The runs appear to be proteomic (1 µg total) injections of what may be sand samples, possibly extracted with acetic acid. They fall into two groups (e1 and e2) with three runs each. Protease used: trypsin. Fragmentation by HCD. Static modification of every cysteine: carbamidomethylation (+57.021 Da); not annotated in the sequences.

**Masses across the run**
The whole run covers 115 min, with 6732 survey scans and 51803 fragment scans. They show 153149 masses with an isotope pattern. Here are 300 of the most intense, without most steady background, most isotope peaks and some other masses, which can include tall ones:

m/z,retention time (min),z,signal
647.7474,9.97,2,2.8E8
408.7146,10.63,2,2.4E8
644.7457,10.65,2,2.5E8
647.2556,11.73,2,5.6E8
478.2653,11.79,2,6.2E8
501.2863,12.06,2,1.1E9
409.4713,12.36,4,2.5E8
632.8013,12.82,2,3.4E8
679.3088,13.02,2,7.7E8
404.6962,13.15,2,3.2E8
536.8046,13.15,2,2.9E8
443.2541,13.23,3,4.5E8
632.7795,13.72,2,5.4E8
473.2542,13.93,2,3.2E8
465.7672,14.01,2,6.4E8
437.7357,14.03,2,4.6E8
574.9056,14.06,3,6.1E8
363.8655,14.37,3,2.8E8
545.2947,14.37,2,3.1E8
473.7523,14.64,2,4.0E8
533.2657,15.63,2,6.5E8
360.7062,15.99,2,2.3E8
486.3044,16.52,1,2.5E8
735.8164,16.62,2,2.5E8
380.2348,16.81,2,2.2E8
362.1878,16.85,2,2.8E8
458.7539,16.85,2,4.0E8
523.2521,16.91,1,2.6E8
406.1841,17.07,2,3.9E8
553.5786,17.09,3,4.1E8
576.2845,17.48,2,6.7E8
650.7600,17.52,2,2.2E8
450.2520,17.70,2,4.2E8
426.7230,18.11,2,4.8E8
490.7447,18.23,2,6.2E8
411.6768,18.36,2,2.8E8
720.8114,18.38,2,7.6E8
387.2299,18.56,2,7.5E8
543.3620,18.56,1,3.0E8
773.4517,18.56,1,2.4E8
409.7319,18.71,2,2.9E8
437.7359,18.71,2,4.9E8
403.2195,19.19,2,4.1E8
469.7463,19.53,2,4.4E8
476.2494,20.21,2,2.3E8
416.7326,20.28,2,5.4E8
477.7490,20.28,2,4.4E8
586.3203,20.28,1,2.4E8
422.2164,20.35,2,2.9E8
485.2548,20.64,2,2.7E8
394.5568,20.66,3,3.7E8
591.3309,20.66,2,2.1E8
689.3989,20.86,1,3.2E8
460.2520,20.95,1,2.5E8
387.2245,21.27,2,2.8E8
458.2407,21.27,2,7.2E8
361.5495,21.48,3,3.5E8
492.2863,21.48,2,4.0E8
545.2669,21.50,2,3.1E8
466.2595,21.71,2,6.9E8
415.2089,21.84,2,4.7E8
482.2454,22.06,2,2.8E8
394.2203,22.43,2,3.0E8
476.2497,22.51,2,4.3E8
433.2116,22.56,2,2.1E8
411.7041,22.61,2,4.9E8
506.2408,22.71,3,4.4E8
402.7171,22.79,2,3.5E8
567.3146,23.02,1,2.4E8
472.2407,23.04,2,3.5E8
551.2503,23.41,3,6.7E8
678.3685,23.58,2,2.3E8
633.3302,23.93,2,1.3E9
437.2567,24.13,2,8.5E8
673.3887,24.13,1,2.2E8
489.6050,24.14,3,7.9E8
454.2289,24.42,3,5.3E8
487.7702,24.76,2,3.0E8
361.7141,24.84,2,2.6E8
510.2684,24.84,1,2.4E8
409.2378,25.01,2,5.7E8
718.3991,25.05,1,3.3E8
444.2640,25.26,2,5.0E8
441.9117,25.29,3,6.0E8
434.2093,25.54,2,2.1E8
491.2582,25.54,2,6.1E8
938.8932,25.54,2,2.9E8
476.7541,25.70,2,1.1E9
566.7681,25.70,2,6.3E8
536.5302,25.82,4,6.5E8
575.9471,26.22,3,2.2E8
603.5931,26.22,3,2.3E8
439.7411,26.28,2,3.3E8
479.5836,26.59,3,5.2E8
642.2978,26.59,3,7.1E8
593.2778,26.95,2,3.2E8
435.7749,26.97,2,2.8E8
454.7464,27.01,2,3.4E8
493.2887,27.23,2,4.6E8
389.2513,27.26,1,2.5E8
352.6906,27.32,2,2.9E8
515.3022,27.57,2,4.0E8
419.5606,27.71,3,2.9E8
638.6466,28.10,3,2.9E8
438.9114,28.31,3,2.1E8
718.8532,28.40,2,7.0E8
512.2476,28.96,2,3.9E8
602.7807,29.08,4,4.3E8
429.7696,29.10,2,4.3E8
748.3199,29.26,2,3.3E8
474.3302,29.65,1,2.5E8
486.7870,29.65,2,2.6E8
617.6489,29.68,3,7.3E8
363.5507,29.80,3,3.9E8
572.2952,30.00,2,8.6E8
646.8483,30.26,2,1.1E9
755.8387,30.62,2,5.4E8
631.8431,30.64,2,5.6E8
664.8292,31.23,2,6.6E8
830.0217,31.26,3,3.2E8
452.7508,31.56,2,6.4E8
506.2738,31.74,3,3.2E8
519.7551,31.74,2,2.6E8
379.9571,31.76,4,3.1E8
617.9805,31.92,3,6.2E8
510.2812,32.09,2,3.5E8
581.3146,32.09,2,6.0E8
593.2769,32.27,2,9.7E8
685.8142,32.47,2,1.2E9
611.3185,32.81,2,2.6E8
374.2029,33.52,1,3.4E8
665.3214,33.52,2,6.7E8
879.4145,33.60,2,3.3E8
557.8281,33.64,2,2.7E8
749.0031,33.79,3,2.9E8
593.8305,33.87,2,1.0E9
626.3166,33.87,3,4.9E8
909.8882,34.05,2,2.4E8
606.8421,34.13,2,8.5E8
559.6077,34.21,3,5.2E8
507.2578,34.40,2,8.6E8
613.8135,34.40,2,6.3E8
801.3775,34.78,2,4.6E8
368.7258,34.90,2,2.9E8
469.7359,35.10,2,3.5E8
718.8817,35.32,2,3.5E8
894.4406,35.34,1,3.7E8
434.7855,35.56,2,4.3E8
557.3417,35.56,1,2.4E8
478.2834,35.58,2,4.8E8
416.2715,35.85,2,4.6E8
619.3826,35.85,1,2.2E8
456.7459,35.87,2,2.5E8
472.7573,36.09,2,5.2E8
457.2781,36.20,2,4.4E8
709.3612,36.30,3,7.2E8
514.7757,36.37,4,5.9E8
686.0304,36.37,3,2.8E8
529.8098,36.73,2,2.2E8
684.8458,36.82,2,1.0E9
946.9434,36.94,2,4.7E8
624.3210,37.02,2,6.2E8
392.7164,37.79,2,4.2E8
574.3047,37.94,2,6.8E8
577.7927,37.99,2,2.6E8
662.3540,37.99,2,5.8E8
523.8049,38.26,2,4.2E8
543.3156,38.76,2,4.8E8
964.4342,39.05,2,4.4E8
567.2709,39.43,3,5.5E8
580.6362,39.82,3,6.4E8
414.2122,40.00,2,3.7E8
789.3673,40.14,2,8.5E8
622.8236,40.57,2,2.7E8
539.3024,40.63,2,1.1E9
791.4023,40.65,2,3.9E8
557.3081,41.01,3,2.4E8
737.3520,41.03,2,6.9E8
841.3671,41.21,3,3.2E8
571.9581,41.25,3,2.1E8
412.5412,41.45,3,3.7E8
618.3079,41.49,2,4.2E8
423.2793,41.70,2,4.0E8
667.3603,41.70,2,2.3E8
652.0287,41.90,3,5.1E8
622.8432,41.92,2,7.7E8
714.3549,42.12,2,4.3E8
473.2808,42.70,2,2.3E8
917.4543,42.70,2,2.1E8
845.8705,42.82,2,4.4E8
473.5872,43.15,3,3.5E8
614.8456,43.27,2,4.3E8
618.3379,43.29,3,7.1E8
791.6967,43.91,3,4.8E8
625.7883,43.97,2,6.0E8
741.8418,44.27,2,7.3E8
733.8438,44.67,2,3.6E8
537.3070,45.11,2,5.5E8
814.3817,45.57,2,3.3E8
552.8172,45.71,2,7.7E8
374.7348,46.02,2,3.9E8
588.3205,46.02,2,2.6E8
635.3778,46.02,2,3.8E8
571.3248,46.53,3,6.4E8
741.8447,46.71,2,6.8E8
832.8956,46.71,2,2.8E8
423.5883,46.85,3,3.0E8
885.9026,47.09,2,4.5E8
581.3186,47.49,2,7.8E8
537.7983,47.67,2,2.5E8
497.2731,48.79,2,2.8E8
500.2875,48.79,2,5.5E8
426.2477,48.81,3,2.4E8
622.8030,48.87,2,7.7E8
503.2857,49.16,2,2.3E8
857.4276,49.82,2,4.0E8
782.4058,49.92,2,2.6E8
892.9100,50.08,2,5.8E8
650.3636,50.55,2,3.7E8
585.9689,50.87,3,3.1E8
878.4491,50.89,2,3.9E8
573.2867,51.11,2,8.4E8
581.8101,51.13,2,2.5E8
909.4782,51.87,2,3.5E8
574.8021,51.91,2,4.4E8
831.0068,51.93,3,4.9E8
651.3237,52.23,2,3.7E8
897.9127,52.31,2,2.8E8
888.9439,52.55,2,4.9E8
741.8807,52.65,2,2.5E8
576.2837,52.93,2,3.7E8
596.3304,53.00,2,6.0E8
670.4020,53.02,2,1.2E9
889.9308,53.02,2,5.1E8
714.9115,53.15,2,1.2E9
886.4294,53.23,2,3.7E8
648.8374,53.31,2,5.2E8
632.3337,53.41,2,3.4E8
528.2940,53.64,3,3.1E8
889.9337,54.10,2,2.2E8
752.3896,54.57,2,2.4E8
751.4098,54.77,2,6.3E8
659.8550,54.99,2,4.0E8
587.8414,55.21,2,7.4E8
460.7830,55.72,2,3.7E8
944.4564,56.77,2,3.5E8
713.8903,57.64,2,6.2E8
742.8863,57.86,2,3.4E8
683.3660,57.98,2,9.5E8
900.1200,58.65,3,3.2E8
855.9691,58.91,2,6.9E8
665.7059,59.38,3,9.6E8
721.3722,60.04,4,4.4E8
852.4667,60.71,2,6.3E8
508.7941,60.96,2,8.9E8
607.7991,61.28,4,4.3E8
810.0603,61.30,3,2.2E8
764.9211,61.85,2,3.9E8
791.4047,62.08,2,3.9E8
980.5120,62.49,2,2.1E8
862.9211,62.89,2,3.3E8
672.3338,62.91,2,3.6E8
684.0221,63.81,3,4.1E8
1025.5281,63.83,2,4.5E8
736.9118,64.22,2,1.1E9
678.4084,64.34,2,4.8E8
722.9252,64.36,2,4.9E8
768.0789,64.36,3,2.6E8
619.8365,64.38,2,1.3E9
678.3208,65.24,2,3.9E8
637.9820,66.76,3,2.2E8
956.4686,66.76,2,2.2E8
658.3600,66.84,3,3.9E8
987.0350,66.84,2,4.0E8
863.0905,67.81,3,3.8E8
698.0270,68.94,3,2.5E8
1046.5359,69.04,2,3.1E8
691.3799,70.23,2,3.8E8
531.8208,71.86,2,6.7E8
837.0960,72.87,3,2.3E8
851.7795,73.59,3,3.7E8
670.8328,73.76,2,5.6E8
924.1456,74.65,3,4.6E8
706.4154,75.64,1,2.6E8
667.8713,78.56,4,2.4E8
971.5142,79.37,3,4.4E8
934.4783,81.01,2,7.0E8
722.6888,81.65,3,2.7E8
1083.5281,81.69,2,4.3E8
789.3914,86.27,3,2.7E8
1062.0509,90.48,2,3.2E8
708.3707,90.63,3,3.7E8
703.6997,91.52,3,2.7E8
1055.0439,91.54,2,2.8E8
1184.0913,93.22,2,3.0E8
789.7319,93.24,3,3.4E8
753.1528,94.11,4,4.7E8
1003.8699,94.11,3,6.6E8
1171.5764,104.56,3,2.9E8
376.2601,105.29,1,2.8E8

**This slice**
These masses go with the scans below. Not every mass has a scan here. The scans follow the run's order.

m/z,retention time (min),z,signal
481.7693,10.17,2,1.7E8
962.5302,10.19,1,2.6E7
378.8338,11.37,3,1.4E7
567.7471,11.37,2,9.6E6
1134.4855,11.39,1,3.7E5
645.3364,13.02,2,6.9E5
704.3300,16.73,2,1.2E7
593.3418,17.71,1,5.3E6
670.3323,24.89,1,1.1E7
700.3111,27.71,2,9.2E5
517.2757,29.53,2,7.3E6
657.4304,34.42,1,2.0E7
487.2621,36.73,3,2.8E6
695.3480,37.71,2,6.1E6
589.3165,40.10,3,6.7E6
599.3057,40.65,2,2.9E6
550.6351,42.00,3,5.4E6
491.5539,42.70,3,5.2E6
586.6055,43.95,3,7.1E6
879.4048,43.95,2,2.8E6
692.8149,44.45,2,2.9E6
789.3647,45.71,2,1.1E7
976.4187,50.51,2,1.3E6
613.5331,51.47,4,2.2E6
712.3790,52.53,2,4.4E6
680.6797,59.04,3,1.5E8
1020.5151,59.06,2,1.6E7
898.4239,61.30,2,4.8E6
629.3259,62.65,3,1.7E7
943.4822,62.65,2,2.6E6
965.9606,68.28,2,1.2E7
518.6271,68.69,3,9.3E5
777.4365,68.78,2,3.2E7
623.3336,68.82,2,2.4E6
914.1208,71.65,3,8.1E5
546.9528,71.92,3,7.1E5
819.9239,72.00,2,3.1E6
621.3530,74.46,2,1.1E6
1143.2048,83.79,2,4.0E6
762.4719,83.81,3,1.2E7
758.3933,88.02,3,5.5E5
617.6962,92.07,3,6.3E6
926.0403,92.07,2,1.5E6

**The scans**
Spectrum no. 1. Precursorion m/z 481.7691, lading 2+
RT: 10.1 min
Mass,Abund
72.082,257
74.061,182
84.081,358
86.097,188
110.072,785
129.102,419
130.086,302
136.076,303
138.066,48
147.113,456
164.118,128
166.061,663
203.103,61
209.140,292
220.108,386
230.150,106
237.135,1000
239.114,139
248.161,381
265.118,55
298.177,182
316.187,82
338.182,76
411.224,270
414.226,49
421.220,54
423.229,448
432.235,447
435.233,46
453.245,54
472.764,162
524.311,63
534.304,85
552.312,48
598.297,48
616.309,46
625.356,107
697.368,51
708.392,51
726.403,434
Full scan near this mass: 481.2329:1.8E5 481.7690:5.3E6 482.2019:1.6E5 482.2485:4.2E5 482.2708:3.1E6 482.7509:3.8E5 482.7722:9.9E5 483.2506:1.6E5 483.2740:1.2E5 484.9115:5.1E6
Rank 1: VHTTIYTK
Chance of being right: 99%
Ion assignments:
- b2, 237.135
- imm. H, 110.072
- y1, 147.113
- y7-H2O^2+, 423.229
- y7^2+, 432.235
- y6, 726.403
- y1-H2O, 129.102
- y2, 248.161
- imm. K-NH3, 84.081
- imm. Y, 136.076
- y1-NH3, 130.086
- a2, 209.140
- y3, 411.224
- imm. V, 72.082
- imm. L/I, 86.097
- int TTI-H2O, 298.177
- imm. T, 74.061
- prec-H2O^2+, 472.764
- int HT, 239.114
- y5, 625.356
- y2-H2O, 230.150
- b5-H2O, 534.304
- int TTI, 316.187
- b3, 338.182
- y4, 524.311
- int TT, 203.103
- int YT, 265.118
- int HTTI, 453.245
- b4-H2O, 421.220
- b6-H2O, 697.368
- y6-H2O, 708.392
- b5, 552.312

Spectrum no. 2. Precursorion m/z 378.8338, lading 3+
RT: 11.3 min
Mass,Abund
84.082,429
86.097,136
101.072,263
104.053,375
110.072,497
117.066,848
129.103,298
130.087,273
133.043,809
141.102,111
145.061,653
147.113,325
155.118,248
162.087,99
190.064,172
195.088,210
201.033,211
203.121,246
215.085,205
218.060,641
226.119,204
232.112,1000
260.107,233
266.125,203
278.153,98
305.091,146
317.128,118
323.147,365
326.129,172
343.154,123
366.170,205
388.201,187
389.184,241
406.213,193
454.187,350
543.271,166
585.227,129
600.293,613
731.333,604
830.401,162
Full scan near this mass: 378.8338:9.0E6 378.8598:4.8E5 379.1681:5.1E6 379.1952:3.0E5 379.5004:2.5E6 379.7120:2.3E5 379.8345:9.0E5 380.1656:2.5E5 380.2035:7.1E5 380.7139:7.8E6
Rank 1: SGCVMGHQMK
Chance of being right: 99%
Ion assignments:
- int CV-CO, 232.112
- a2, 117.066
- imm. C(cam), 133.043
- b2, 145.061
- int GC, 218.060
- y5, 600.293
- y6, 731.333
- imm. H, 110.072
- imm. K-NH3, 84.082
- imm. M, 104.053
- int GHQ, 323.147
- int MGHQ, 454.187
- y1, 147.113
- y1-H2O, 129.103
- y1-NH3, 130.087
- imm. Q, 101.072
- y3-NH3, 389.184
- int CV, 260.107
- int GH, 195.088
- y6^2+, 366.170
- int HQ, 266.125
- y3, 406.213
- y3-H2O, 388.201
- int GC-CO, 190.064
- int MGH, 326.129
- y4, 543.271
- y7, 830.401
- b3, 305.091
- int GCV, 317.128
- y2, 278.153

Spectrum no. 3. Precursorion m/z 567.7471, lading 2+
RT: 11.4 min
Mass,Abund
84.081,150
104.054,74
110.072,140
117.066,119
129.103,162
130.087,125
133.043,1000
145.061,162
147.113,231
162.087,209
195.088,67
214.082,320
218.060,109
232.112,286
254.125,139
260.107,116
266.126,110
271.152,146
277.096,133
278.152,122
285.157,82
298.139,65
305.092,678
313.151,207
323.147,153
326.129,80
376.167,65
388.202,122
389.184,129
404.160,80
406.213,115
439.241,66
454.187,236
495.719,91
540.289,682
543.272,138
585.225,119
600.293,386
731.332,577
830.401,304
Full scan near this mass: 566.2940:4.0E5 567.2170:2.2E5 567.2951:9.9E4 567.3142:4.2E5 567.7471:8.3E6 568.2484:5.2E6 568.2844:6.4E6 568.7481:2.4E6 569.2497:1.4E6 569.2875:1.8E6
Same neutral mass as scan 2, in a different charge state and at about the same time. Recurring here: that scan's b3, y1, y2, y3, y4, y5, y6 and y7.
Rank 1: SGCVMGHQMK
Chance of being right: 99%
Ion assignments:
- imm. C(cam), 133.043
- b3, 305.092
- y6, 731.332
- y5, 600.293
- y7, 830.401
- int CV-CO, 232.112
- int MGHQ, 454.187
- y1, 147.113
- y1-H2O, 129.103
- b2, 145.061
- int GHQ, 323.147
- imm. K-NH3, 84.081
- imm. H, 110.072
- y4, 543.272
- a3, 277.096
- y3-NH3, 389.184
- y1-NH3, 130.087
- y3-H2O, 388.202
- y2, 278.152
- a2, 117.066
- int CV, 260.107
- y3, 406.213
- int HQ, 266.126
- int GC, 218.060
- y8^2+, 495.719
- int MGH, 326.129
- b4, 404.160
- imm. M, 104.054
- int GH, 195.088
- a4, 376.167

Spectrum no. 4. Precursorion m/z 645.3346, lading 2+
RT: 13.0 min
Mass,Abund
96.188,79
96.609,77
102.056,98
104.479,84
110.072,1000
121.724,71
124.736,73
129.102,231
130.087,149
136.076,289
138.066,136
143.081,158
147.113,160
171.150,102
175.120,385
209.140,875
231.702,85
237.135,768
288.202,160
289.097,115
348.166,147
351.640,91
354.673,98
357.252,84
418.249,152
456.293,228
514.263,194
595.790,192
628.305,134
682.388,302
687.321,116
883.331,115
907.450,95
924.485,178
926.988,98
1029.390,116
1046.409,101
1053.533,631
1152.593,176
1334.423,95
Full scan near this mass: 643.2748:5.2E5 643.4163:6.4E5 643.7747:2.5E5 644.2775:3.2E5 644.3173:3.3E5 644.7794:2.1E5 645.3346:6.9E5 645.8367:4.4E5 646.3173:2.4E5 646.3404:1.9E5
Rank 1: HVEQNPEPLAR
Chance of being right: 99%
Ion assignments:
- imm. H, 110.072
- a2, 209.140
- b2, 237.135
- y9, 1053.533
- y1, 175.120
- y6, 682.388
- y4, 456.293
- y8, 924.485
- y10, 1152.593
- b3-H2O, 348.166
- b6-H2O, 687.321
- imm. E, 102.056

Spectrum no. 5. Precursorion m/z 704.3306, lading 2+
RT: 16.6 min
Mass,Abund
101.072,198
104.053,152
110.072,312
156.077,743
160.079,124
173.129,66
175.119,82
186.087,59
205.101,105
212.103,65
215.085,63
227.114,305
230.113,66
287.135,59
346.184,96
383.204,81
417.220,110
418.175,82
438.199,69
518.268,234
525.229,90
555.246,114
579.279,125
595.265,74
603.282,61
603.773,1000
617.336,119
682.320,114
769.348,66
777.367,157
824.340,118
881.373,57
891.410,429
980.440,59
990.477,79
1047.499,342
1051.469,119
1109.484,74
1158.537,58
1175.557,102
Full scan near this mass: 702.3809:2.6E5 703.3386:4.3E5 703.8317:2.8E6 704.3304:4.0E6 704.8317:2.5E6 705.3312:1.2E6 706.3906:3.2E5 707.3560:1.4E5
Rank 1: MTQGVNCVTAGNR
Chance of being right: 99%
Ion assignments:
- y8, 891.410
- y10, 1047.499
- y5, 518.268
- imm. Q, 101.072
- y7, 777.367
- imm. M, 104.053
- y11-H2O^2+, 579.279
- y6, 617.336
- y4, 417.220
- a2, 205.101
- y11, 1175.557
- y3, 346.184
- b4, 418.175
- y1, 175.119
- y9, 990.477
- int TAG, 230.113
- int TAG-H2O, 212.103
- b2-H2O, 215.085
- int TQG, 287.135
- y11-NH3, 1158.537

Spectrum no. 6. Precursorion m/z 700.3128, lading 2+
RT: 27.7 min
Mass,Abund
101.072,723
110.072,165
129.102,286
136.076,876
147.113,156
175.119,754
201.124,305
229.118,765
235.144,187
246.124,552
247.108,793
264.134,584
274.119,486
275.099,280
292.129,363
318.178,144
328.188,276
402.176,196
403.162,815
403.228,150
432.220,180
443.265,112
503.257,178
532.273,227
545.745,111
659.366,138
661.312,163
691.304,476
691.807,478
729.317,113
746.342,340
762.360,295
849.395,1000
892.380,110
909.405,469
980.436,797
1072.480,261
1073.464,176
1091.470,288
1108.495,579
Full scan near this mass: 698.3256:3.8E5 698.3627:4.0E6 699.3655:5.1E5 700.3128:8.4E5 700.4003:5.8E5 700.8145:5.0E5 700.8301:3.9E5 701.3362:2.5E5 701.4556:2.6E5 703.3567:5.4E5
Rank 1: QYQMSTEEIDR
Chance of being right: 99%
Ion assignments:
- y7, 849.395
- imm. Y, 136.076
- b3-NH3, 403.162
- y8, 980.436
- int ID, 229.118
- y1, 175.119
- a1, 101.072
- a2, 264.134
- y9, 1108.495
- b2-H2O, 274.119
- prec-H2O^2+ isotope, 691.807
- prec-H2O^2+, 691.304
- b2, 292.129
- int ID-CO, 201.124
- y6, 762.360
- y9-NH3, 1091.470
- b2-NH3, 275.099
- y4, 532.273
- b3-H2O, 402.176
- y5, 661.312
- y3, 403.228
- y9-H2O^2+, 545.745

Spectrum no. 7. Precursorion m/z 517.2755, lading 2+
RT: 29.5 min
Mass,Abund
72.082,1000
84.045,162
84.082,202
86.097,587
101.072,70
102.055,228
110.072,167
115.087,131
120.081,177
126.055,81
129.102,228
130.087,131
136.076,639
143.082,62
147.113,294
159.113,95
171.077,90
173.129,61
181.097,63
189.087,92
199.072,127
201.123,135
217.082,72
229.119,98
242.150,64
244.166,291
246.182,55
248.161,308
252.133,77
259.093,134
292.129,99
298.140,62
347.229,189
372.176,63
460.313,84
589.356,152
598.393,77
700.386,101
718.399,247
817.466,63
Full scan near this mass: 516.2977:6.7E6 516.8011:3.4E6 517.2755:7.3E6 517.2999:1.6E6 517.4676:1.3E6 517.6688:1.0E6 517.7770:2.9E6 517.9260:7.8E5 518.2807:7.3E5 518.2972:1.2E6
Rank 1: ESVEEIVTK
Chance of being right: 99%
Ion assignments:
- imm. V, 72.082
- imm. L/I, 86.097
- y2, 248.161
- y1, 147.113
- y6, 718.399
- a1, 102.055
- y1-H2O, 129.102
- imm. K-NH3, 84.082
- y3, 347.229
- imm. E-H2O, 84.045
- y5, 589.356
- int VT, 201.123
- int EE, 259.093
- y1-NH3, 130.087
- b2-H2O, 199.072
- y6-H2O, 700.386
- int VE, 229.119
- a2, 189.087
- y4, 460.313
- b2, 217.082
- int EEI, 372.176
- y7, 817.466
- b3-H2O, 298.140
- int VT-CO, 173.129

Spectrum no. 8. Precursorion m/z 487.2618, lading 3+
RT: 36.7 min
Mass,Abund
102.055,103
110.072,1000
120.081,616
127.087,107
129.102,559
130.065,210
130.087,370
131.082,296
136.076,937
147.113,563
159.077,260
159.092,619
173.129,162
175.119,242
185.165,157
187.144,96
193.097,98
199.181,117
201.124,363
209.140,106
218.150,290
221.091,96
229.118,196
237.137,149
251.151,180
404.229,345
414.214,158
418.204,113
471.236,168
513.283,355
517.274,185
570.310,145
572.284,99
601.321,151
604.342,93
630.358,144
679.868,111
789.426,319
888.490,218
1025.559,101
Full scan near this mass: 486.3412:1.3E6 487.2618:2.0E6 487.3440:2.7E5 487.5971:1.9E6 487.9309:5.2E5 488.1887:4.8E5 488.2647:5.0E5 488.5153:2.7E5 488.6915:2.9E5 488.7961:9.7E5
Rank 1: TGYIHVGQTVWAK
Chance of being right: 99%
Ion assignments:
- imm. H, 110.072
- imm. Y, 136.076
- imm. W, 159.092
- y1, 147.113
- y1-H2O, 129.102
- y1-NH3, 130.087
- y2-NH3, 201.124
- y9^2+, 513.283
- y3, 404.229
- y7, 789.426
- a2, 131.082
- y2, 218.150
- b2, 159.077
- y8, 888.490
- int IH, 251.151
- int GYIH, 471.236
- int YIH, 414.214
- int HV, 237.137
- y12^2+, 679.868
- int HV-CO, 209.140
- y9, 1025.559
- b5, 572.284
- int GY-CO, 193.097
- int GY, 221.091
- y5, 604.342

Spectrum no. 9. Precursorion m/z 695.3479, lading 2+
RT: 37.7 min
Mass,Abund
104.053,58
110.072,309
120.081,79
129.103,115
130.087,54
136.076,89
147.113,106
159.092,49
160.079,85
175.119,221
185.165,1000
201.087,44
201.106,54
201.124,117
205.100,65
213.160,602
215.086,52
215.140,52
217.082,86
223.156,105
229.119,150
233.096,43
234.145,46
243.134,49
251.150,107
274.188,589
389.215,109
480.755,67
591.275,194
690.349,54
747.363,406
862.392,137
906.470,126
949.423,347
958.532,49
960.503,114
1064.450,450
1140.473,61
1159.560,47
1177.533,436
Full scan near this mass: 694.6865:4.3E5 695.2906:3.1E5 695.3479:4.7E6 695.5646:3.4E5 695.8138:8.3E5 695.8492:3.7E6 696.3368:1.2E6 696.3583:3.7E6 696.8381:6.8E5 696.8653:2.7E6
Rank 1: LVIDSDGVSDDVR
Chance of being right: 99%
Ion assignments:
- a2, 185.165
- b2, 213.160
- y2, 274.188
- y10, 1064.450
- y11, 1177.533
- y7, 747.363
- y9, 949.423
- y1, 175.119
- y5, 591.275
- int ID, 229.119
- y8, 862.392
- int ID-CO, 201.124
- y3, 389.215
- y6, 690.349

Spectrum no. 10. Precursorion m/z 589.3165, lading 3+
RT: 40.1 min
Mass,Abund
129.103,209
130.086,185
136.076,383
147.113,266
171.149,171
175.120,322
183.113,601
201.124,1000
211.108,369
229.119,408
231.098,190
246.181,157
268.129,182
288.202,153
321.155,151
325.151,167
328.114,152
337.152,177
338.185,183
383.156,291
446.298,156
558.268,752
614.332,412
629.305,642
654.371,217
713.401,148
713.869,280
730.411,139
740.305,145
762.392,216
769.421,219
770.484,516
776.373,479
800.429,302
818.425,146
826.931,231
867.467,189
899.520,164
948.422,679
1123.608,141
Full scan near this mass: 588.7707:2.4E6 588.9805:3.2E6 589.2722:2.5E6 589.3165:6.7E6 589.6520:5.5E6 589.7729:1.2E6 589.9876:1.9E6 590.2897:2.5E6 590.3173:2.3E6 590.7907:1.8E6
Rank 1: IDTELASHEPQVSLVK
Chance of being right: 99%
Ion assignments:
- a2, 201.124
- y7, 770.484
- b2, 229.119
- b2-H2O, 211.108
- y1, 147.113
- y15^2+, 826.931
- y14^2+, 769.421
- y12^2+, 654.371
- y1-H2O, 129.103
- y1-NH3, 130.086
- y8, 899.520
- y2, 246.181
- y4, 446.298
- y15-NH3^2+, 818.425
- y10, 1123.608

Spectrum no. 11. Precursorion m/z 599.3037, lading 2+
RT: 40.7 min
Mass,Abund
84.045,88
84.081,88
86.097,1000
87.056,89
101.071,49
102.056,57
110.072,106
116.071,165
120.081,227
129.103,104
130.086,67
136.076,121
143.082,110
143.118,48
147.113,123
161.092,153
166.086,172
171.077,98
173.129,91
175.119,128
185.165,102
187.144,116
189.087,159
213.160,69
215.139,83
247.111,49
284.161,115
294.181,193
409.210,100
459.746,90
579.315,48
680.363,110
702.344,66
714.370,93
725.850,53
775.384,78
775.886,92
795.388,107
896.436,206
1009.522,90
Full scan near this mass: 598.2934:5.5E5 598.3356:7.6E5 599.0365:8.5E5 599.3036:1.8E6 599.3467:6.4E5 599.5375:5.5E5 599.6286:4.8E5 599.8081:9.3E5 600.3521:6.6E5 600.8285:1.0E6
Rank 1: STLTDTGIDFK
Chance of being right: 99%
Ion assignments:
- imm. L/I, 86.097
- imm. F, 120.081
- y8, 896.436
- y2, 294.181
- b2, 189.087
- a2, 161.092
- y1, 147.113
- int TL-CO, 187.144
- b3-H2O, 284.161
- y6, 680.363
- y7, 795.388
- y1-H2O, 129.103
- y3, 409.210
- b2-H2O, 171.077
- y9, 1009.522
- imm. K-NH3, 84.081
- int TL, 215.139
- y1-NH3, 130.086
- y5, 579.315

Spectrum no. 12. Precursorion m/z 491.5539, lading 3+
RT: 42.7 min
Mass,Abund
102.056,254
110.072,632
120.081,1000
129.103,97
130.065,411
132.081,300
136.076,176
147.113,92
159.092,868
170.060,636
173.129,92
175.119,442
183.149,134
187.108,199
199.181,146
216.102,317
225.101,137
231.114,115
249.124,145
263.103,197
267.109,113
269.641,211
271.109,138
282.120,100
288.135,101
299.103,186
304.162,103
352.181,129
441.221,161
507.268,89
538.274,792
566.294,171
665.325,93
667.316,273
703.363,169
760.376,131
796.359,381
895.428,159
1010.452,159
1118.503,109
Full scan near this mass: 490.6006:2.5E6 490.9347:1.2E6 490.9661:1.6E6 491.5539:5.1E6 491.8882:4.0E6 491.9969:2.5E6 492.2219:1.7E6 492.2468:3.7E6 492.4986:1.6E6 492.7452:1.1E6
Rank 1: WEFDVEEPHER
Chance of being right: 99%
Ion assignments:
- imm. F, 120.081
- imm. W, 159.092
- y4, 538.274
- imm. H, 110.072
- y1, 175.119
- y6, 796.359
- y5, 667.316
- imm. E, 102.056
- y4^2+, 269.641
- int FD, 263.103
- y3, 441.221
- y8, 1010.452
- y7, 895.428
- int HE, 267.109
- y2, 304.162
- a2, 288.135

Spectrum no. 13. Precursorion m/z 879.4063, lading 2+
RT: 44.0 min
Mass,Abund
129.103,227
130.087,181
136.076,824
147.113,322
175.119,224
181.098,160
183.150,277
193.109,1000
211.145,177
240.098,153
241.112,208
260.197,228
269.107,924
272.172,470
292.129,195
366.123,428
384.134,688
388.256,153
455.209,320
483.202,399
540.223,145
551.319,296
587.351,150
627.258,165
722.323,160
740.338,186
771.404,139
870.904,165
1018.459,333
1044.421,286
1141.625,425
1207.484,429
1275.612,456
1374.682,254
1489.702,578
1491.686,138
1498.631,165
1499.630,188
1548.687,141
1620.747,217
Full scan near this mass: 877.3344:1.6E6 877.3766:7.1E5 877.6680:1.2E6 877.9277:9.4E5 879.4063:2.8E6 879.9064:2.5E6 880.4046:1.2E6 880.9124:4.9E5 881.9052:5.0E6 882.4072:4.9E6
Rank 1: HMDVGSLSCGYYQIK
Chance of being right: 99%
Ion assignments:
- b2, 269.107
- imm. Y, 136.076
- b3, 384.134
- y13, 1489.702
- y11, 1275.612
- b11, 1207.484
- b3-H2O, 366.123
- b4, 483.202
- y8, 1018.459
- y1, 147.113
- a4, 455.209
- y4, 551.319
- b10, 1044.421
- y12, 1374.682
- y2, 260.197
- y1-H2O, 129.103
- y14, 1620.747
- a2, 241.112
- int YQ, 292.129
- b13 isotope, 1499.630
- b7, 740.338
- y1-NH3, 130.087
- b6, 627.258
- prec-NH3^2+, 870.904
- b13, 1498.631
- b7-H2O, 722.323
- y3, 388.256
- b5, 540.223
- y6, 771.404

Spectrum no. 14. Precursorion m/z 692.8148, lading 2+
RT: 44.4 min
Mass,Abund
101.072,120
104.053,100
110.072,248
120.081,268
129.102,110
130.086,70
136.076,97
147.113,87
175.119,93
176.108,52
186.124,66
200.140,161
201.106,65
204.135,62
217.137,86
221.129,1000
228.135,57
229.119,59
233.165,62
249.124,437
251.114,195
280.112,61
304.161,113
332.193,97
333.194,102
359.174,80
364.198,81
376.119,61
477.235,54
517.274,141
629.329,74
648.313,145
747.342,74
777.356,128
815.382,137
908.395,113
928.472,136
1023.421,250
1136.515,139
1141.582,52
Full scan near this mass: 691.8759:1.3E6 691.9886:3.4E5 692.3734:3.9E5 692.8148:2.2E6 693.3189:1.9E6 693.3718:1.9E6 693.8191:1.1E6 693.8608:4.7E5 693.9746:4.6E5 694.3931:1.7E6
Rank 1: TFIDMEMGQNAK
Chance of being right: 99%
Ion assignments:
- a2, 221.129
- b2, 249.124
- imm. F, 120.081
- y9, 1023.421
- y2-H2O, 200.140
- y6, 648.313
- y5, 517.274
- y10, 1136.515
- y7, 777.356
- imm. Q, 101.072
- y8, 908.395
- y1-H2O, 129.102
- imm. M, 104.053
- y3, 332.193
- y1, 147.113
- y1-NH3, 130.086
- int DME, 376.119
- int ID, 229.119
- b4, 477.235
Another precursor seems to contribute: IMNVIGEPIDER [z=2] - y1 175.119, y2 304.161, b3 359.174, y5 629.329, y8 928.472, y10 1141.582

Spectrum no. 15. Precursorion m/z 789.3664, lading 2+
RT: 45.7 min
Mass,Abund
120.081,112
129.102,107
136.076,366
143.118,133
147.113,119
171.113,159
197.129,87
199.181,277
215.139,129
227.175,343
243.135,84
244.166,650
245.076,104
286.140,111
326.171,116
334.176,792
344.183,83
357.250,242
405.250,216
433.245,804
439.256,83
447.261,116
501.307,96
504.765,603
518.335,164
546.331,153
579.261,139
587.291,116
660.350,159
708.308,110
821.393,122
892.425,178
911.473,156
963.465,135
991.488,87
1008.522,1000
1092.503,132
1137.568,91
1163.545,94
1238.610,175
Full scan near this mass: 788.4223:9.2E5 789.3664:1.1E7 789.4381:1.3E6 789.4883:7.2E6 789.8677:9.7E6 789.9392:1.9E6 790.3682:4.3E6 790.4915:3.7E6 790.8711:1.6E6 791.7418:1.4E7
Rank 1: GLDEAEAALESEESK
Chance of being right: 99%
Ion assignments:
- y8, 892.425
- b2, 171.113
- y5, 579.261
- y9, 963.465
- a2, 143.118
- y10, 1092.503
- y7, 821.393
- y1, 147.113
- b3, 286.140
- y6, 708.308
- y1-H2O, 129.102
- y11, 1163.545

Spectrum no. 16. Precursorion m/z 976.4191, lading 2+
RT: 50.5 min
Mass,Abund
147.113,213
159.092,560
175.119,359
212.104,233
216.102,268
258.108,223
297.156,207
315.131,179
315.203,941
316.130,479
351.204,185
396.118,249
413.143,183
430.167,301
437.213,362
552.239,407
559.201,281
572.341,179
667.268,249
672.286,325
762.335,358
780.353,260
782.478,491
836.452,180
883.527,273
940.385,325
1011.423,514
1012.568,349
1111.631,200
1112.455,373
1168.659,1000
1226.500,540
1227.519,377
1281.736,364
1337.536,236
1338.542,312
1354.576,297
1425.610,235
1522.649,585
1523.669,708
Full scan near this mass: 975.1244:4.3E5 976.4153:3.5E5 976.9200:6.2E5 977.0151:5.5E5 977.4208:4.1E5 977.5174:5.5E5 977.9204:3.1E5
Rank 1: WENPAQNTACLDDFDR
Chance of being right: 99%
Ion assignments:
- y13, 1522.649
- imm. W, 159.092
- y10, 1226.500
- y8, 1011.423
- b2, 316.130
- y4, 552.239
- y9, 1112.455
- y3, 437.213
- y1, 175.119
- y6-H2O, 762.335
- y7, 940.385
- y11-NH3 isotope, 1338.542
- b3, 430.167
- y11, 1354.576
- y6, 780.353
- y5, 667.268
- y11-NH3, 1337.536
- y12, 1425.610
- int NP, 212.104
- int PAQ, 297.156
- b3-NH3, 413.143
Another precursor seems to contribute: LDGEQEIGVETPIGTVPAK [z=2] - y1 147.113, y3 315.203, y6 572.341, b6 672.286, y8 782.478, y9 883.527, y10 1012.568, y11 1111.631, y12 1168.659, y13 1281.736

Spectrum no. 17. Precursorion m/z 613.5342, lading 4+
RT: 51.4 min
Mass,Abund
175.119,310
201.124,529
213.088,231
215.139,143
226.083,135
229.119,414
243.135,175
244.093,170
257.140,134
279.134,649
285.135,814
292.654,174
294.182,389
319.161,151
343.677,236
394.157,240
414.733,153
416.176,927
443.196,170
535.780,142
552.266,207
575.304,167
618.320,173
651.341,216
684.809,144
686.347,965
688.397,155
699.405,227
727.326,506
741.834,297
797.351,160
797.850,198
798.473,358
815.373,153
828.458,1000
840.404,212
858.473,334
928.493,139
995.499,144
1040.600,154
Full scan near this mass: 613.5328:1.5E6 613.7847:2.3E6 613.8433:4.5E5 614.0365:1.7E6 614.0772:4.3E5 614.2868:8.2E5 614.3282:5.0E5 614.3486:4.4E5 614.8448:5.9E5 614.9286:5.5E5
Rank 1: FHMPVDLENEEDTDKVEEFK
Chance of being right: 99%
Ion assignments:
- b3, 416.176
- b2, 285.135
- b6, 727.326
- y2, 294.182
- y12^2+, 741.834
- y5, 651.341
- b7, 840.404
- y4, 552.266
- y13-NH3^2+, 797.850
- int MPVD, 443.196
- y13-H2O^2+, 797.351
- y11^2+, 684.809
- y8, 995.499
- a2, 257.140

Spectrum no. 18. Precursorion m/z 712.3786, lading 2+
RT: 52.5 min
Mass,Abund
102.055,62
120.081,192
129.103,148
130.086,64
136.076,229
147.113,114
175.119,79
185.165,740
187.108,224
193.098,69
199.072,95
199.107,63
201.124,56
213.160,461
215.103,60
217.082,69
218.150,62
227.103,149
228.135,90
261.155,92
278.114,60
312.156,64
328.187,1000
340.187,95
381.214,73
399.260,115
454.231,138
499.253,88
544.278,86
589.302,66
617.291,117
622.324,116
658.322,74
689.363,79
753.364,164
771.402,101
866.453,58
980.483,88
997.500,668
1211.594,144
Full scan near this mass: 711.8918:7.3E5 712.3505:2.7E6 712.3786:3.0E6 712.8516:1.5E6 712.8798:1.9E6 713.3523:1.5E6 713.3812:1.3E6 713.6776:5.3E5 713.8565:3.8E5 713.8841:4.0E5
Rank 1: LVDVPELNYYAK
Chance of being right: 99%
Ion assignments:
- b3, 328.187
- a2, 185.165
- y8, 997.500
- b2, 213.160
- imm. Y, 136.076
- int VD-CO, 187.108
- int PE, 227.103
- y1-H2O, 129.103
- y10, 1211.594
- int PELN, 454.231
- int PELNY, 617.291
- y1, 147.113
- y6, 771.402
- int PEL, 340.187
- int LN, 228.135
- y8^2+, 499.253
- y4, 544.278
- y5, 658.322
- y3, 381.214
- int DVP, 312.156
- y1-NH3, 130.086
- int PE-CO, 199.107
- imm. E, 102.055
- y2, 218.150
- int NY, 278.114
- int VD, 215.103
- y2-NH3, 201.124

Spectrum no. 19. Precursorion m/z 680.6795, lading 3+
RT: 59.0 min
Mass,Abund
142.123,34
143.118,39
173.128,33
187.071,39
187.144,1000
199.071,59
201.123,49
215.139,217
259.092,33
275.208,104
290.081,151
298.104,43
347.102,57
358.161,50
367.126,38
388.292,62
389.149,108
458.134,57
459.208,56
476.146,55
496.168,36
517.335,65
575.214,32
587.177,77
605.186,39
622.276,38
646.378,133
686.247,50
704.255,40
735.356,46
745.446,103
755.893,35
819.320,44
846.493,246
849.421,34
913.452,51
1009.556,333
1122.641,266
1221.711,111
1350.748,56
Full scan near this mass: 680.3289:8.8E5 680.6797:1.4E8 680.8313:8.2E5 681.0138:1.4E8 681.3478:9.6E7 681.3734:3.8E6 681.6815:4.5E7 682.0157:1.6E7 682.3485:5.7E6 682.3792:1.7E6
Rank 1: TLEGECEVLYTVEEIKK
Chance of being right: 99%
Ion assignments:
- a2, 187.144
- y8, 1009.556
- y9, 1122.641
- y7, 846.493
- b2, 215.139
- int EC, 290.081
- y5, 646.378
- y10, 1221.711
- int CEV, 389.149
- y2, 275.208
- y6, 745.446
- y4, 517.335
- y3, 388.292
- int GEC, 347.102
- int TVEE, 459.208
- y11, 1350.748
- int EGEC, 476.146
- y15^2+, 913.452
- int VEE, 358.161
- int TV, 201.123
- b7, 819.320
- int EG, 187.071
- y12^2+, 755.893
- int EE, 259.092
- int TV-CO, 173.128

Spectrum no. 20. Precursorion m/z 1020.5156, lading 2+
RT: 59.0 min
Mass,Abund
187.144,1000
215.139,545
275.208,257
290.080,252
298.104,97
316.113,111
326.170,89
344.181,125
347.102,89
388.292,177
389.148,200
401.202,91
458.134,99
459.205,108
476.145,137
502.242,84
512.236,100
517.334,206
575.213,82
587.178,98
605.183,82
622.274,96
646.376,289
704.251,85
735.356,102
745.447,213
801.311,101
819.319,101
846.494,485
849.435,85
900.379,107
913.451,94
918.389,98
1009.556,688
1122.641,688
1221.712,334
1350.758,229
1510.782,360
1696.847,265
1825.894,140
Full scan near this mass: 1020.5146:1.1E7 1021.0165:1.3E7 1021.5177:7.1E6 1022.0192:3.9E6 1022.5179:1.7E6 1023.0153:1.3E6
Same neutral mass as scan 19, at another charge and at about the same time. Recurring here: that scan's y5, y6, y7, y8, y9, y10, y11 and y15^2+.
Rank 1: TLEGECEVLYTVEEIKK
Chance of being right: 99%
Ion assignments:
- a2, 187.144
- y8, 1009.556
- y9, 1122.641
- b2, 215.139
- y7, 846.494
- y12, 1510.782
- y10, 1221.712
- y5, 646.376
- y14, 1696.847
- y2, 275.208
- int EC, 290.080
- y11, 1350.758
- y6, 745.447
- y4, 517.334
- int CEV, 389.148
- y3, 388.292
- y15, 1825.894
- int EGEC, 476.145
- b3, 344.181
- int EGE, 316.113
- b8-H2O, 900.379
- b7, 819.319
- b7-H2O, 801.311
- b5-H2O, 512.236
- b8, 918.389
- int EGE-H2O, 298.104
- y15^2+, 913.451
- b4, 401.202
- int GEC, 347.102
- b3-H2O, 326.170

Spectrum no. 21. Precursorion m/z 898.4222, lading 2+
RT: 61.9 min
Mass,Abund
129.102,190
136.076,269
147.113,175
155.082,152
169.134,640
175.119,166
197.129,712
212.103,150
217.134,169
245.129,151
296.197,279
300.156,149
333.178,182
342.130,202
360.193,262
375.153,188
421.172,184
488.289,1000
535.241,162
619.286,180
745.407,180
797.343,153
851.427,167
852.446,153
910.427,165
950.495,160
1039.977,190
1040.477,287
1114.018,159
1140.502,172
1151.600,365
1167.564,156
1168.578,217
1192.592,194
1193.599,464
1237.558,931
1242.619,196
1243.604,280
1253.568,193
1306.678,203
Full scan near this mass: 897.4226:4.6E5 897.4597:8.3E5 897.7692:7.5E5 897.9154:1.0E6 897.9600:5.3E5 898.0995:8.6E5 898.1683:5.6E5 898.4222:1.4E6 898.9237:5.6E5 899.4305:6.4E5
Rank 1: VGTGPFPTELFDSDGEK
Chance of being right: 90%
Ion assignments:
- y11, 1237.558
- b12-H2O, 1243.604
- a2, 129.102
- y3, 333.178
- y11^2+, 619.286
- y1, 147.113
- y10, 1140.502
- y8, 910.427
- y5, 535.241
- y7, 797.343

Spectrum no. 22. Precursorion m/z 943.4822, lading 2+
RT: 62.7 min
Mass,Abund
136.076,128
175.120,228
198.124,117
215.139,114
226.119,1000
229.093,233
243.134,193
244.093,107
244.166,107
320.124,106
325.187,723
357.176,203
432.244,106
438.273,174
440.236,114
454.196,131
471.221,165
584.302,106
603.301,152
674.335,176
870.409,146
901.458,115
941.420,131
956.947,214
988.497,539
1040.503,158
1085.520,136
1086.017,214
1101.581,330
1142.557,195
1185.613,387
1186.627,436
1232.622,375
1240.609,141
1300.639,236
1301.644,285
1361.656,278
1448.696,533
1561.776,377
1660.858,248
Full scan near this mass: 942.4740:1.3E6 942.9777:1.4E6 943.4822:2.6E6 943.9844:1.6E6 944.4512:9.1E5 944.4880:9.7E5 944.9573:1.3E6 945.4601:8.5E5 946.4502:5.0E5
Rank 1: PQVLSEMISNLAYQHR
Chance of being right: 99%
Ion assignments:
- b2, 226.119
- b3, 325.187
- y8, 988.497
- y12, 1448.696
- y13, 1561.776
- y10, 1232.622
- y9, 1101.581
- y11, 1361.656
- y14, 1660.858
- y1, 175.120
- y5, 674.335
- b4, 438.273
- y4, 603.301
- imm. Y, 136.076
- a2, 198.124
- y7, 901.458
- y3, 440.236

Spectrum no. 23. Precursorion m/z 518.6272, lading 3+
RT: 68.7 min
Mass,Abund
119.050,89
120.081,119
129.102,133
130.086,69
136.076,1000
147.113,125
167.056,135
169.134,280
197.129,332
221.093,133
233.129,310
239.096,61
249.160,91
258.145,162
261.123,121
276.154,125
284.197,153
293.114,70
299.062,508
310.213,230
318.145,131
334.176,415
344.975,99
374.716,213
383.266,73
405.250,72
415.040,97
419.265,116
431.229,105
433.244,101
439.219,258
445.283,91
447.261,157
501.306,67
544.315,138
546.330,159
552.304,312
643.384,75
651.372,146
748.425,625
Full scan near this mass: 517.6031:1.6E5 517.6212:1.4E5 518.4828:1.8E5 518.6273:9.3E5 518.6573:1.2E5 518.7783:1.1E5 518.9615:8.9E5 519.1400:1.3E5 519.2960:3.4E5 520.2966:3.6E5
Rank 1: YGLLVPYPVLYEK
Chance of being right: 99%
Ion assignments:
- imm. Y, 136.076
- y6, 748.425
- b3, 334.176
- int VP, 197.129
- y4, 552.304
- int PY-CO, 233.129
- int VP-CO, 169.134
- y3, 439.219
- int LVP, 310.213
- y6^2+, 374.716
- y2-H2O, 258.145
- b5, 546.330
- b4, 447.261
- int GLL, 284.197
- y5, 651.372
- y1-H2O, 129.102
- b2, 221.093
- y2, 276.154
- y1, 147.113
- int PY, 261.123
- a4, 419.265
- b6, 643.384
- int GLLV, 383.266
- int YE, 293.114
- y1-NH3, 130.086

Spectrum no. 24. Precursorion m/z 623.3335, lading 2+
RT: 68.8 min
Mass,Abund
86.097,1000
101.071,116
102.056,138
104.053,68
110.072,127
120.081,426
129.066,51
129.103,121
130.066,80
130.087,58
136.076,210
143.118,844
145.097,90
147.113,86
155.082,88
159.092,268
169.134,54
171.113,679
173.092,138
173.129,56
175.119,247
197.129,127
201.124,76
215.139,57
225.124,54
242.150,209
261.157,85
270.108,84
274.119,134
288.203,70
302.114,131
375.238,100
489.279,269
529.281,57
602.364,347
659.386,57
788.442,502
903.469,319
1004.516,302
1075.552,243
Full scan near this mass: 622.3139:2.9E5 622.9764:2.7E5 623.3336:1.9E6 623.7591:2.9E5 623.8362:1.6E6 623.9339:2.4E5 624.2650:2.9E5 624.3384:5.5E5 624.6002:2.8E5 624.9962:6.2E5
Rank 1: GLATDWLNSLR
Chance of being right: 99%
Ion assignments:
- imm. L/I, 86.097
- a2, 143.118
- b2, 171.113
- y6, 788.442
- y5, 602.364
- y7, 903.469
- y8, 1004.516
- y4, 489.279
- imm. W, 159.092
- y1, 175.119
- y9, 1075.552
- b3, 242.150
- int AT, 173.092
- int DW-CO, 274.119
- int DW, 302.114
- y3, 375.238
- int AT-CO, 145.097
- int AT-H2O, 155.082
- int SL, 201.124
- y2, 288.203
- int SL-CO, 173.129

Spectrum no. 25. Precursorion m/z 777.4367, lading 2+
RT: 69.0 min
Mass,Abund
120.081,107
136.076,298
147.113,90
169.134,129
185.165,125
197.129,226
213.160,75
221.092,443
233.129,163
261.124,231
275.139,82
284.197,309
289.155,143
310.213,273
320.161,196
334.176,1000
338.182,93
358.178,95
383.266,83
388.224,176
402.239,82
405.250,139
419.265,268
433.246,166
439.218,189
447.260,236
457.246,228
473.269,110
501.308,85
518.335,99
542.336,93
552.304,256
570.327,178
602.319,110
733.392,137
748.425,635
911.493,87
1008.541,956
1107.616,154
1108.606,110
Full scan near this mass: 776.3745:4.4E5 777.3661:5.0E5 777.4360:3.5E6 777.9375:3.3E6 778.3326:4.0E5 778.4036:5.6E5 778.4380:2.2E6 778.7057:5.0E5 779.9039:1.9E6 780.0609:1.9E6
The same neutral mass as scan 23, at another charge and at about the same time. Shared peaks include scan 23's b2, b3, b4, y1, y3, y4 and y6.
Rank 1: YGLLVPYPVLYEK
Chance of being right: 99%
Ion assignments:
- b3, 334.176
- y8, 1008.541
- y6, 748.425
- b2, 221.092
- int GLL, 284.197
- imm. Y, 136.076
- int LVP, 310.213
- a4, 419.265
- y4, 552.304
- b4, 447.260
- int PY, 261.124
- int VPYP, 457.246
- int VP, 197.129
- y3, 439.218
- int PYPVL, 570.327
- int PY-CO, 233.129
- y9, 1107.616
- int PYPVLY, 733.392
- int VP-CO, 169.134
- int LV-CO, 185.165
- int PVLYE, 602.319
- int PYP, 358.178
- y1, 147.113
- y7, 911.493
- int GLLV, 383.266
- int LV, 213.160

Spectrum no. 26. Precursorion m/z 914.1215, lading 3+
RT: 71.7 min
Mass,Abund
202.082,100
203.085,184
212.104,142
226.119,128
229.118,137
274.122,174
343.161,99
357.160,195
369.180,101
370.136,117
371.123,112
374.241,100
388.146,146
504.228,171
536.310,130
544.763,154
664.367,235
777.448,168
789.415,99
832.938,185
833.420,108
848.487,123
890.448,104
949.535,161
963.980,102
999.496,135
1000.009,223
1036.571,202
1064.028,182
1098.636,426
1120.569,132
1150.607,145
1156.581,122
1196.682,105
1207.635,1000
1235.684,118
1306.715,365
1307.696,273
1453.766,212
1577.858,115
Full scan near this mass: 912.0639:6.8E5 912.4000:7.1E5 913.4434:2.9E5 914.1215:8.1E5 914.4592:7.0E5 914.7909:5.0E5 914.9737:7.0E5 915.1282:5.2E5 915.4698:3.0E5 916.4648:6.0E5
Rank 1: LDNSALEAFDSPNMHPLAQMAINIK
Chance of being right: 99%
Ion assignments:
- y10, 1098.636
- y15^2+, 832.938
- y19^2+, 1064.028
- int DNSA, 388.146
- b2, 229.118
- y18^2+, 999.496
- y20^2+, 1120.569
- y11, 1235.684
- y14, 1577.858
- y16^2+, 890.448
- y17^2+, 963.980
- y3, 374.241
- y14^2+, 789.415
- b3, 343.161

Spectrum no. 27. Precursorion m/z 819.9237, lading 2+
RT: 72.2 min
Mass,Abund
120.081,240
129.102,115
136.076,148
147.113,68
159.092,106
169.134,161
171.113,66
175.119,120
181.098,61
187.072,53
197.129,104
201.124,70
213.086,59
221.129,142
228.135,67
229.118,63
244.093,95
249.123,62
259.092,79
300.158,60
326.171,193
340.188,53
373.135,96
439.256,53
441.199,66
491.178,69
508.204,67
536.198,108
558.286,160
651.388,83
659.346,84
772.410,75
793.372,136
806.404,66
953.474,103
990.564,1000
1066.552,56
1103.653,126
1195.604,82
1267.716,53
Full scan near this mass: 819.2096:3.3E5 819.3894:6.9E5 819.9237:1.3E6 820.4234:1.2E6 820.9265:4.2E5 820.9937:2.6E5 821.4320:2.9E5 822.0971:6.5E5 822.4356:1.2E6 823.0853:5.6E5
Rank 1: GGEEYIPLESYLLR
Chance of being right: 90%
Ion assignments:
- y8, 990.564
- imm. Y, 136.076
- y9, 1103.653
- y1, 175.119
- b5, 536.198
- b4, 373.135
- b3, 244.093
- y5, 651.388
- a5, 508.204
- int PLE, 340.188

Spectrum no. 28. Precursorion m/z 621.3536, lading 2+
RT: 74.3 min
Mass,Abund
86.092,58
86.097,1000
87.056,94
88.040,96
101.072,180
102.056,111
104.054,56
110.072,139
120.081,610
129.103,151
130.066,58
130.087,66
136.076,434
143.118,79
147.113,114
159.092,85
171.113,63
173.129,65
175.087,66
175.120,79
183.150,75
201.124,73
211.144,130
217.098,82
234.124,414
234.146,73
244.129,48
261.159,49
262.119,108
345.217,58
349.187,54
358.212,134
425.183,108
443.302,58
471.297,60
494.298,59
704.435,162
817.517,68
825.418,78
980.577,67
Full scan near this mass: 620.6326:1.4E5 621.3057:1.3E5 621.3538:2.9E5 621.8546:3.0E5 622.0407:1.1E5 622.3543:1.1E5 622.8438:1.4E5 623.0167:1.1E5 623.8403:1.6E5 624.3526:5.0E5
Rank 1: NFYLPLFISK
Chance of being right: 99%
Ion assignments:
- imm. L/I, 86.097
- imm. F, 120.081
- imm. Y, 136.076
- a2, 234.124
- y6, 704.435
- y1-H2O, 129.103
- int PLF, 358.212
- int LP, 211.144
- y1, 147.113
- b3, 425.183
- b2, 262.119
- a1, 87.056
- int LP-CO, 183.150
- int IS, 201.124
- y2, 234.146
- y7, 817.517
- y8, 980.577
- y1-NH3, 130.087
- int IS-CO, 173.129
- int LPLF, 471.297
- y4, 494.298
- int LF, 261.159

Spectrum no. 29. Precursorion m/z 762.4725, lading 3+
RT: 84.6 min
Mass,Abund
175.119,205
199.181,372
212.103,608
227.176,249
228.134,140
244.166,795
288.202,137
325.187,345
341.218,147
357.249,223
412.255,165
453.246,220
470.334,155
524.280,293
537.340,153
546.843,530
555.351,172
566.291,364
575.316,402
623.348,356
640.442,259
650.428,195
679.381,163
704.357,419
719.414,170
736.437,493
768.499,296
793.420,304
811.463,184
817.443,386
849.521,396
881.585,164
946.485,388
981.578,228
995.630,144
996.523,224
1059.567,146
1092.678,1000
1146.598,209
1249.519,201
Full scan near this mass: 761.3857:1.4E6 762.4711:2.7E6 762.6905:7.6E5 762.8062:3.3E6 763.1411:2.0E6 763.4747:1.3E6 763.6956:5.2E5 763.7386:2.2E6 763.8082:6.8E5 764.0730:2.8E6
Rank 1: LLAGVTIAQGGVLPNIQAVLLPK
Chance of being right: 99%
Ion assignments:
- y10, 1092.678
- y2, 244.166
- int PN, 212.103
- y10^2+, 546.843
- b9-H2O, 849.521
- a2, 199.181
- int PNIQAV, 623.348
- int LPN, 325.187
- y7, 768.499
- int PNIQA, 524.280
- y6, 640.442
- b2, 227.176
- b11, 981.578
- y3, 357.249
- int PNIQ, 453.246
- b7-H2O, 650.428
- b6, 555.351
- int IQAV, 412.255
- y8, 881.585
- y4, 470.334
- b6-H2O, 537.340
- int LAGV, 341.218
- y9, 995.630
- int NI, 228.134

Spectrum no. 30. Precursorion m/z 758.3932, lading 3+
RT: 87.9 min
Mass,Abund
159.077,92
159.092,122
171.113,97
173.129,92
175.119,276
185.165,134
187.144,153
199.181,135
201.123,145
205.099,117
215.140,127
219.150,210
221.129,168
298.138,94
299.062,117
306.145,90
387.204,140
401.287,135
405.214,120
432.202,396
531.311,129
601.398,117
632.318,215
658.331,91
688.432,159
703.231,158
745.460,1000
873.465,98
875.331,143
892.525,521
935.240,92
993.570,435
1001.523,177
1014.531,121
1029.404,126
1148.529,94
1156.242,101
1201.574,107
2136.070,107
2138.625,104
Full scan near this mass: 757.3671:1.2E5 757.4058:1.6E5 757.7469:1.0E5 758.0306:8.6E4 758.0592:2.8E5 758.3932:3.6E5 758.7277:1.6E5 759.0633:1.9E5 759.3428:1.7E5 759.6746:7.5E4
Rank 1: VFGTVTEDMDALTFGSTVLLR at M+1
Chance of being right: 90%
Ion assignments:
- y7, 745.460
- y8, 892.525
- y9, 993.570
- y1, 175.119
- a2, 219.150
- y6, 688.432
- int LT-CO, 187.144
- int TV, 201.123
- b4-H2O, 387.204
- y3, 401.287
- int LT, 215.140
- b4, 405.214
- int FG, 205.099
- y5, 601.398
- int GT, 159.077
- int TV-CO, 173.129
- int FGT, 306.145

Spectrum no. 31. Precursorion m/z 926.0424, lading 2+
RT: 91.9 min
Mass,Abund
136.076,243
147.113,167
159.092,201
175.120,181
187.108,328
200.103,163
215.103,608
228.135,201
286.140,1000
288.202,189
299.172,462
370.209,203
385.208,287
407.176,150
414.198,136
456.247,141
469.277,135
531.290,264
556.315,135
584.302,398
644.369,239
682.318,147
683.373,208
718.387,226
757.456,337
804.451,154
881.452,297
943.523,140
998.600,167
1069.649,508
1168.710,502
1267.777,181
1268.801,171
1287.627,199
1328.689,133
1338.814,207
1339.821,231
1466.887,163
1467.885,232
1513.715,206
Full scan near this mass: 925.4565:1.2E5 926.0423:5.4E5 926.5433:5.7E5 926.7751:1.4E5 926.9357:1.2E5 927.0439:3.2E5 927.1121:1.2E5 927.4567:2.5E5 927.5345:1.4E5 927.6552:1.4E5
Rank 1: DVAVQAVVAQILLNAAQK
Chance of being right: 99%
Ion assignments:
- b3, 286.140
- b2, 215.103
- y10, 1069.649
- y11, 1168.710
- int AVQ, 299.172
- b6, 584.302
- y7, 757.456
- a2, 187.108
- b4, 385.208
- y5, 531.290
- y6, 644.369
- y14 isotope, 1467.885
- y13 isotope, 1339.821
- b7, 683.373
- y13, 1338.814
- int AVQA, 370.209
- int VQ, 228.135
- y12, 1267.777
- y9, 998.600
- y1, 147.113
- y14, 1466.887
- int QA, 200.103

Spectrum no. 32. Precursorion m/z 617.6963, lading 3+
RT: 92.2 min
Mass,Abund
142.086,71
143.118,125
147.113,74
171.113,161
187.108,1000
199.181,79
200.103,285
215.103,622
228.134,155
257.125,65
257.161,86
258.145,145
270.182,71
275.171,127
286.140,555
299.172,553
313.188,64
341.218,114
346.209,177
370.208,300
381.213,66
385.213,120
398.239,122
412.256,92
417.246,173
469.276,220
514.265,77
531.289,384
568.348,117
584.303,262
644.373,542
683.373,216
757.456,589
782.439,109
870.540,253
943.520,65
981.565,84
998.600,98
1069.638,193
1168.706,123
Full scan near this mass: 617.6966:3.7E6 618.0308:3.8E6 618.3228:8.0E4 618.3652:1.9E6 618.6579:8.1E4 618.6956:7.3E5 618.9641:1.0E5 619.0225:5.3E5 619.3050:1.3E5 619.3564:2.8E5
The same neutral mass as scan 31, in a different charge state and at about the same time. The peaks in common include scan 31's b7, y1, y5, y6, y7, y9, y10 and y11.
Rank 1: DVAVQAVVAQILLNAAQK
Chance of being right: 99%
Ion assignments:
- a2, 187.108
- b2, 215.103
- y7, 757.456
- b3, 286.140
- int AVQ, 299.172
- y6, 644.373
- y5, 531.289
- int AVQA, 370.208
- int QA, 200.103
- b6, 584.303
- y8, 870.540
- b7, 683.373
- y10, 1069.638
- y3, 346.209
- y4, 417.246
- int VA, 171.113
- int VQ, 228.134
- a3, 258.145
- y2, 275.171
- int VA-CO, 143.118
- y11, 1168.706
- int VAVQ, 398.239
- b4, 385.213
- int LLN, 341.218
- b8, 782.439
- y9, 998.600
- int VAQI, 412.256
- y2-H2O, 257.161
- y9-NH3, 981.565
- y5-NH3, 514.265
- y1, 147.113
- int VAV, 270.182
- int NAA, 257.125
- int AQI, 313.188

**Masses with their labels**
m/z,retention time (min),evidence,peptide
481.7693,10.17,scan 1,VHTTIYTK
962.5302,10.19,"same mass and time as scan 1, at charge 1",VHTTIYTK
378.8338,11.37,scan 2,SGCVMGHQMK
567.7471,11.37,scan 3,SGCVMGHQMK
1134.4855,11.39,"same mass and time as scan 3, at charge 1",SGCVMGHQMK
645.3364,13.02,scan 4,HVEQNPEPLAR
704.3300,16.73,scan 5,MTQGVNCVTAGNR
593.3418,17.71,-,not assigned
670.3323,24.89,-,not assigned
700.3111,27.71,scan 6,QYQMSTEEIDR
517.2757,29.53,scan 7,ESVEEIVTK
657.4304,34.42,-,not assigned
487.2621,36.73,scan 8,TGYIHVGQTVWAK
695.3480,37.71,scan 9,LVIDSDGVSDDVR
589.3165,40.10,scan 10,IDTELASHEPQVSLVK
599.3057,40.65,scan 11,STLTDTGIDFK
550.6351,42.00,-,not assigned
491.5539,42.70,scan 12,WEFDVEEPHER
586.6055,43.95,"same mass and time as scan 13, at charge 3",HMDVGSLSCGYYQIK
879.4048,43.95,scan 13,HMDVGSLSCGYYQIK
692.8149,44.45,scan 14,TFIDMEMGQNAK
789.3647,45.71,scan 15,GLDEAEAALESEESK
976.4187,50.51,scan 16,WENPAQNTACLDDFDR
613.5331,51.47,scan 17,FHMPVDLENEEDTDKVEEFK
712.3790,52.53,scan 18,LVDVPELNYYAK
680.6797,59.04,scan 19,TLEGECEVLYTVEEIKK
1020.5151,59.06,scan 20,TLEGECEVLYTVEEIKK
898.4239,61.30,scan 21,VGTGPFPTELFDSDGEK
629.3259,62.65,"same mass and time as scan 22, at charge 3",PQVLSEMISNLAYQHR
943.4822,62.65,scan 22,PQVLSEMISNLAYQHR
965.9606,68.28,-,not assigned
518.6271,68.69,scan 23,YGLLVPYPVLYEK
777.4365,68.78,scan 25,YGLLVPYPVLYEK
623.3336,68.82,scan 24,GLATDWLNSLR
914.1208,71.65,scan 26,LDNSALEAFDSPNMHPLAQMAINIK
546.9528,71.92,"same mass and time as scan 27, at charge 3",GGEEYIPLESYLLR
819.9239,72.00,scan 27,GGEEYIPLESYLLR
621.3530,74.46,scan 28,NFYLPLFISK
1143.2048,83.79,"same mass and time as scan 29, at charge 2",LLAGVTIAQGGVLPNIQAVLLPK
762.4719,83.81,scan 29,LLAGVTIAQGGVLPNIQAVLLPK
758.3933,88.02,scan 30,VFGTVTEDMDALTFGSTVLLR at M+1
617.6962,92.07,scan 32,DVAVQAVVAQILLNAAQK
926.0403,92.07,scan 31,DVAVQAVVAQILLNAAQK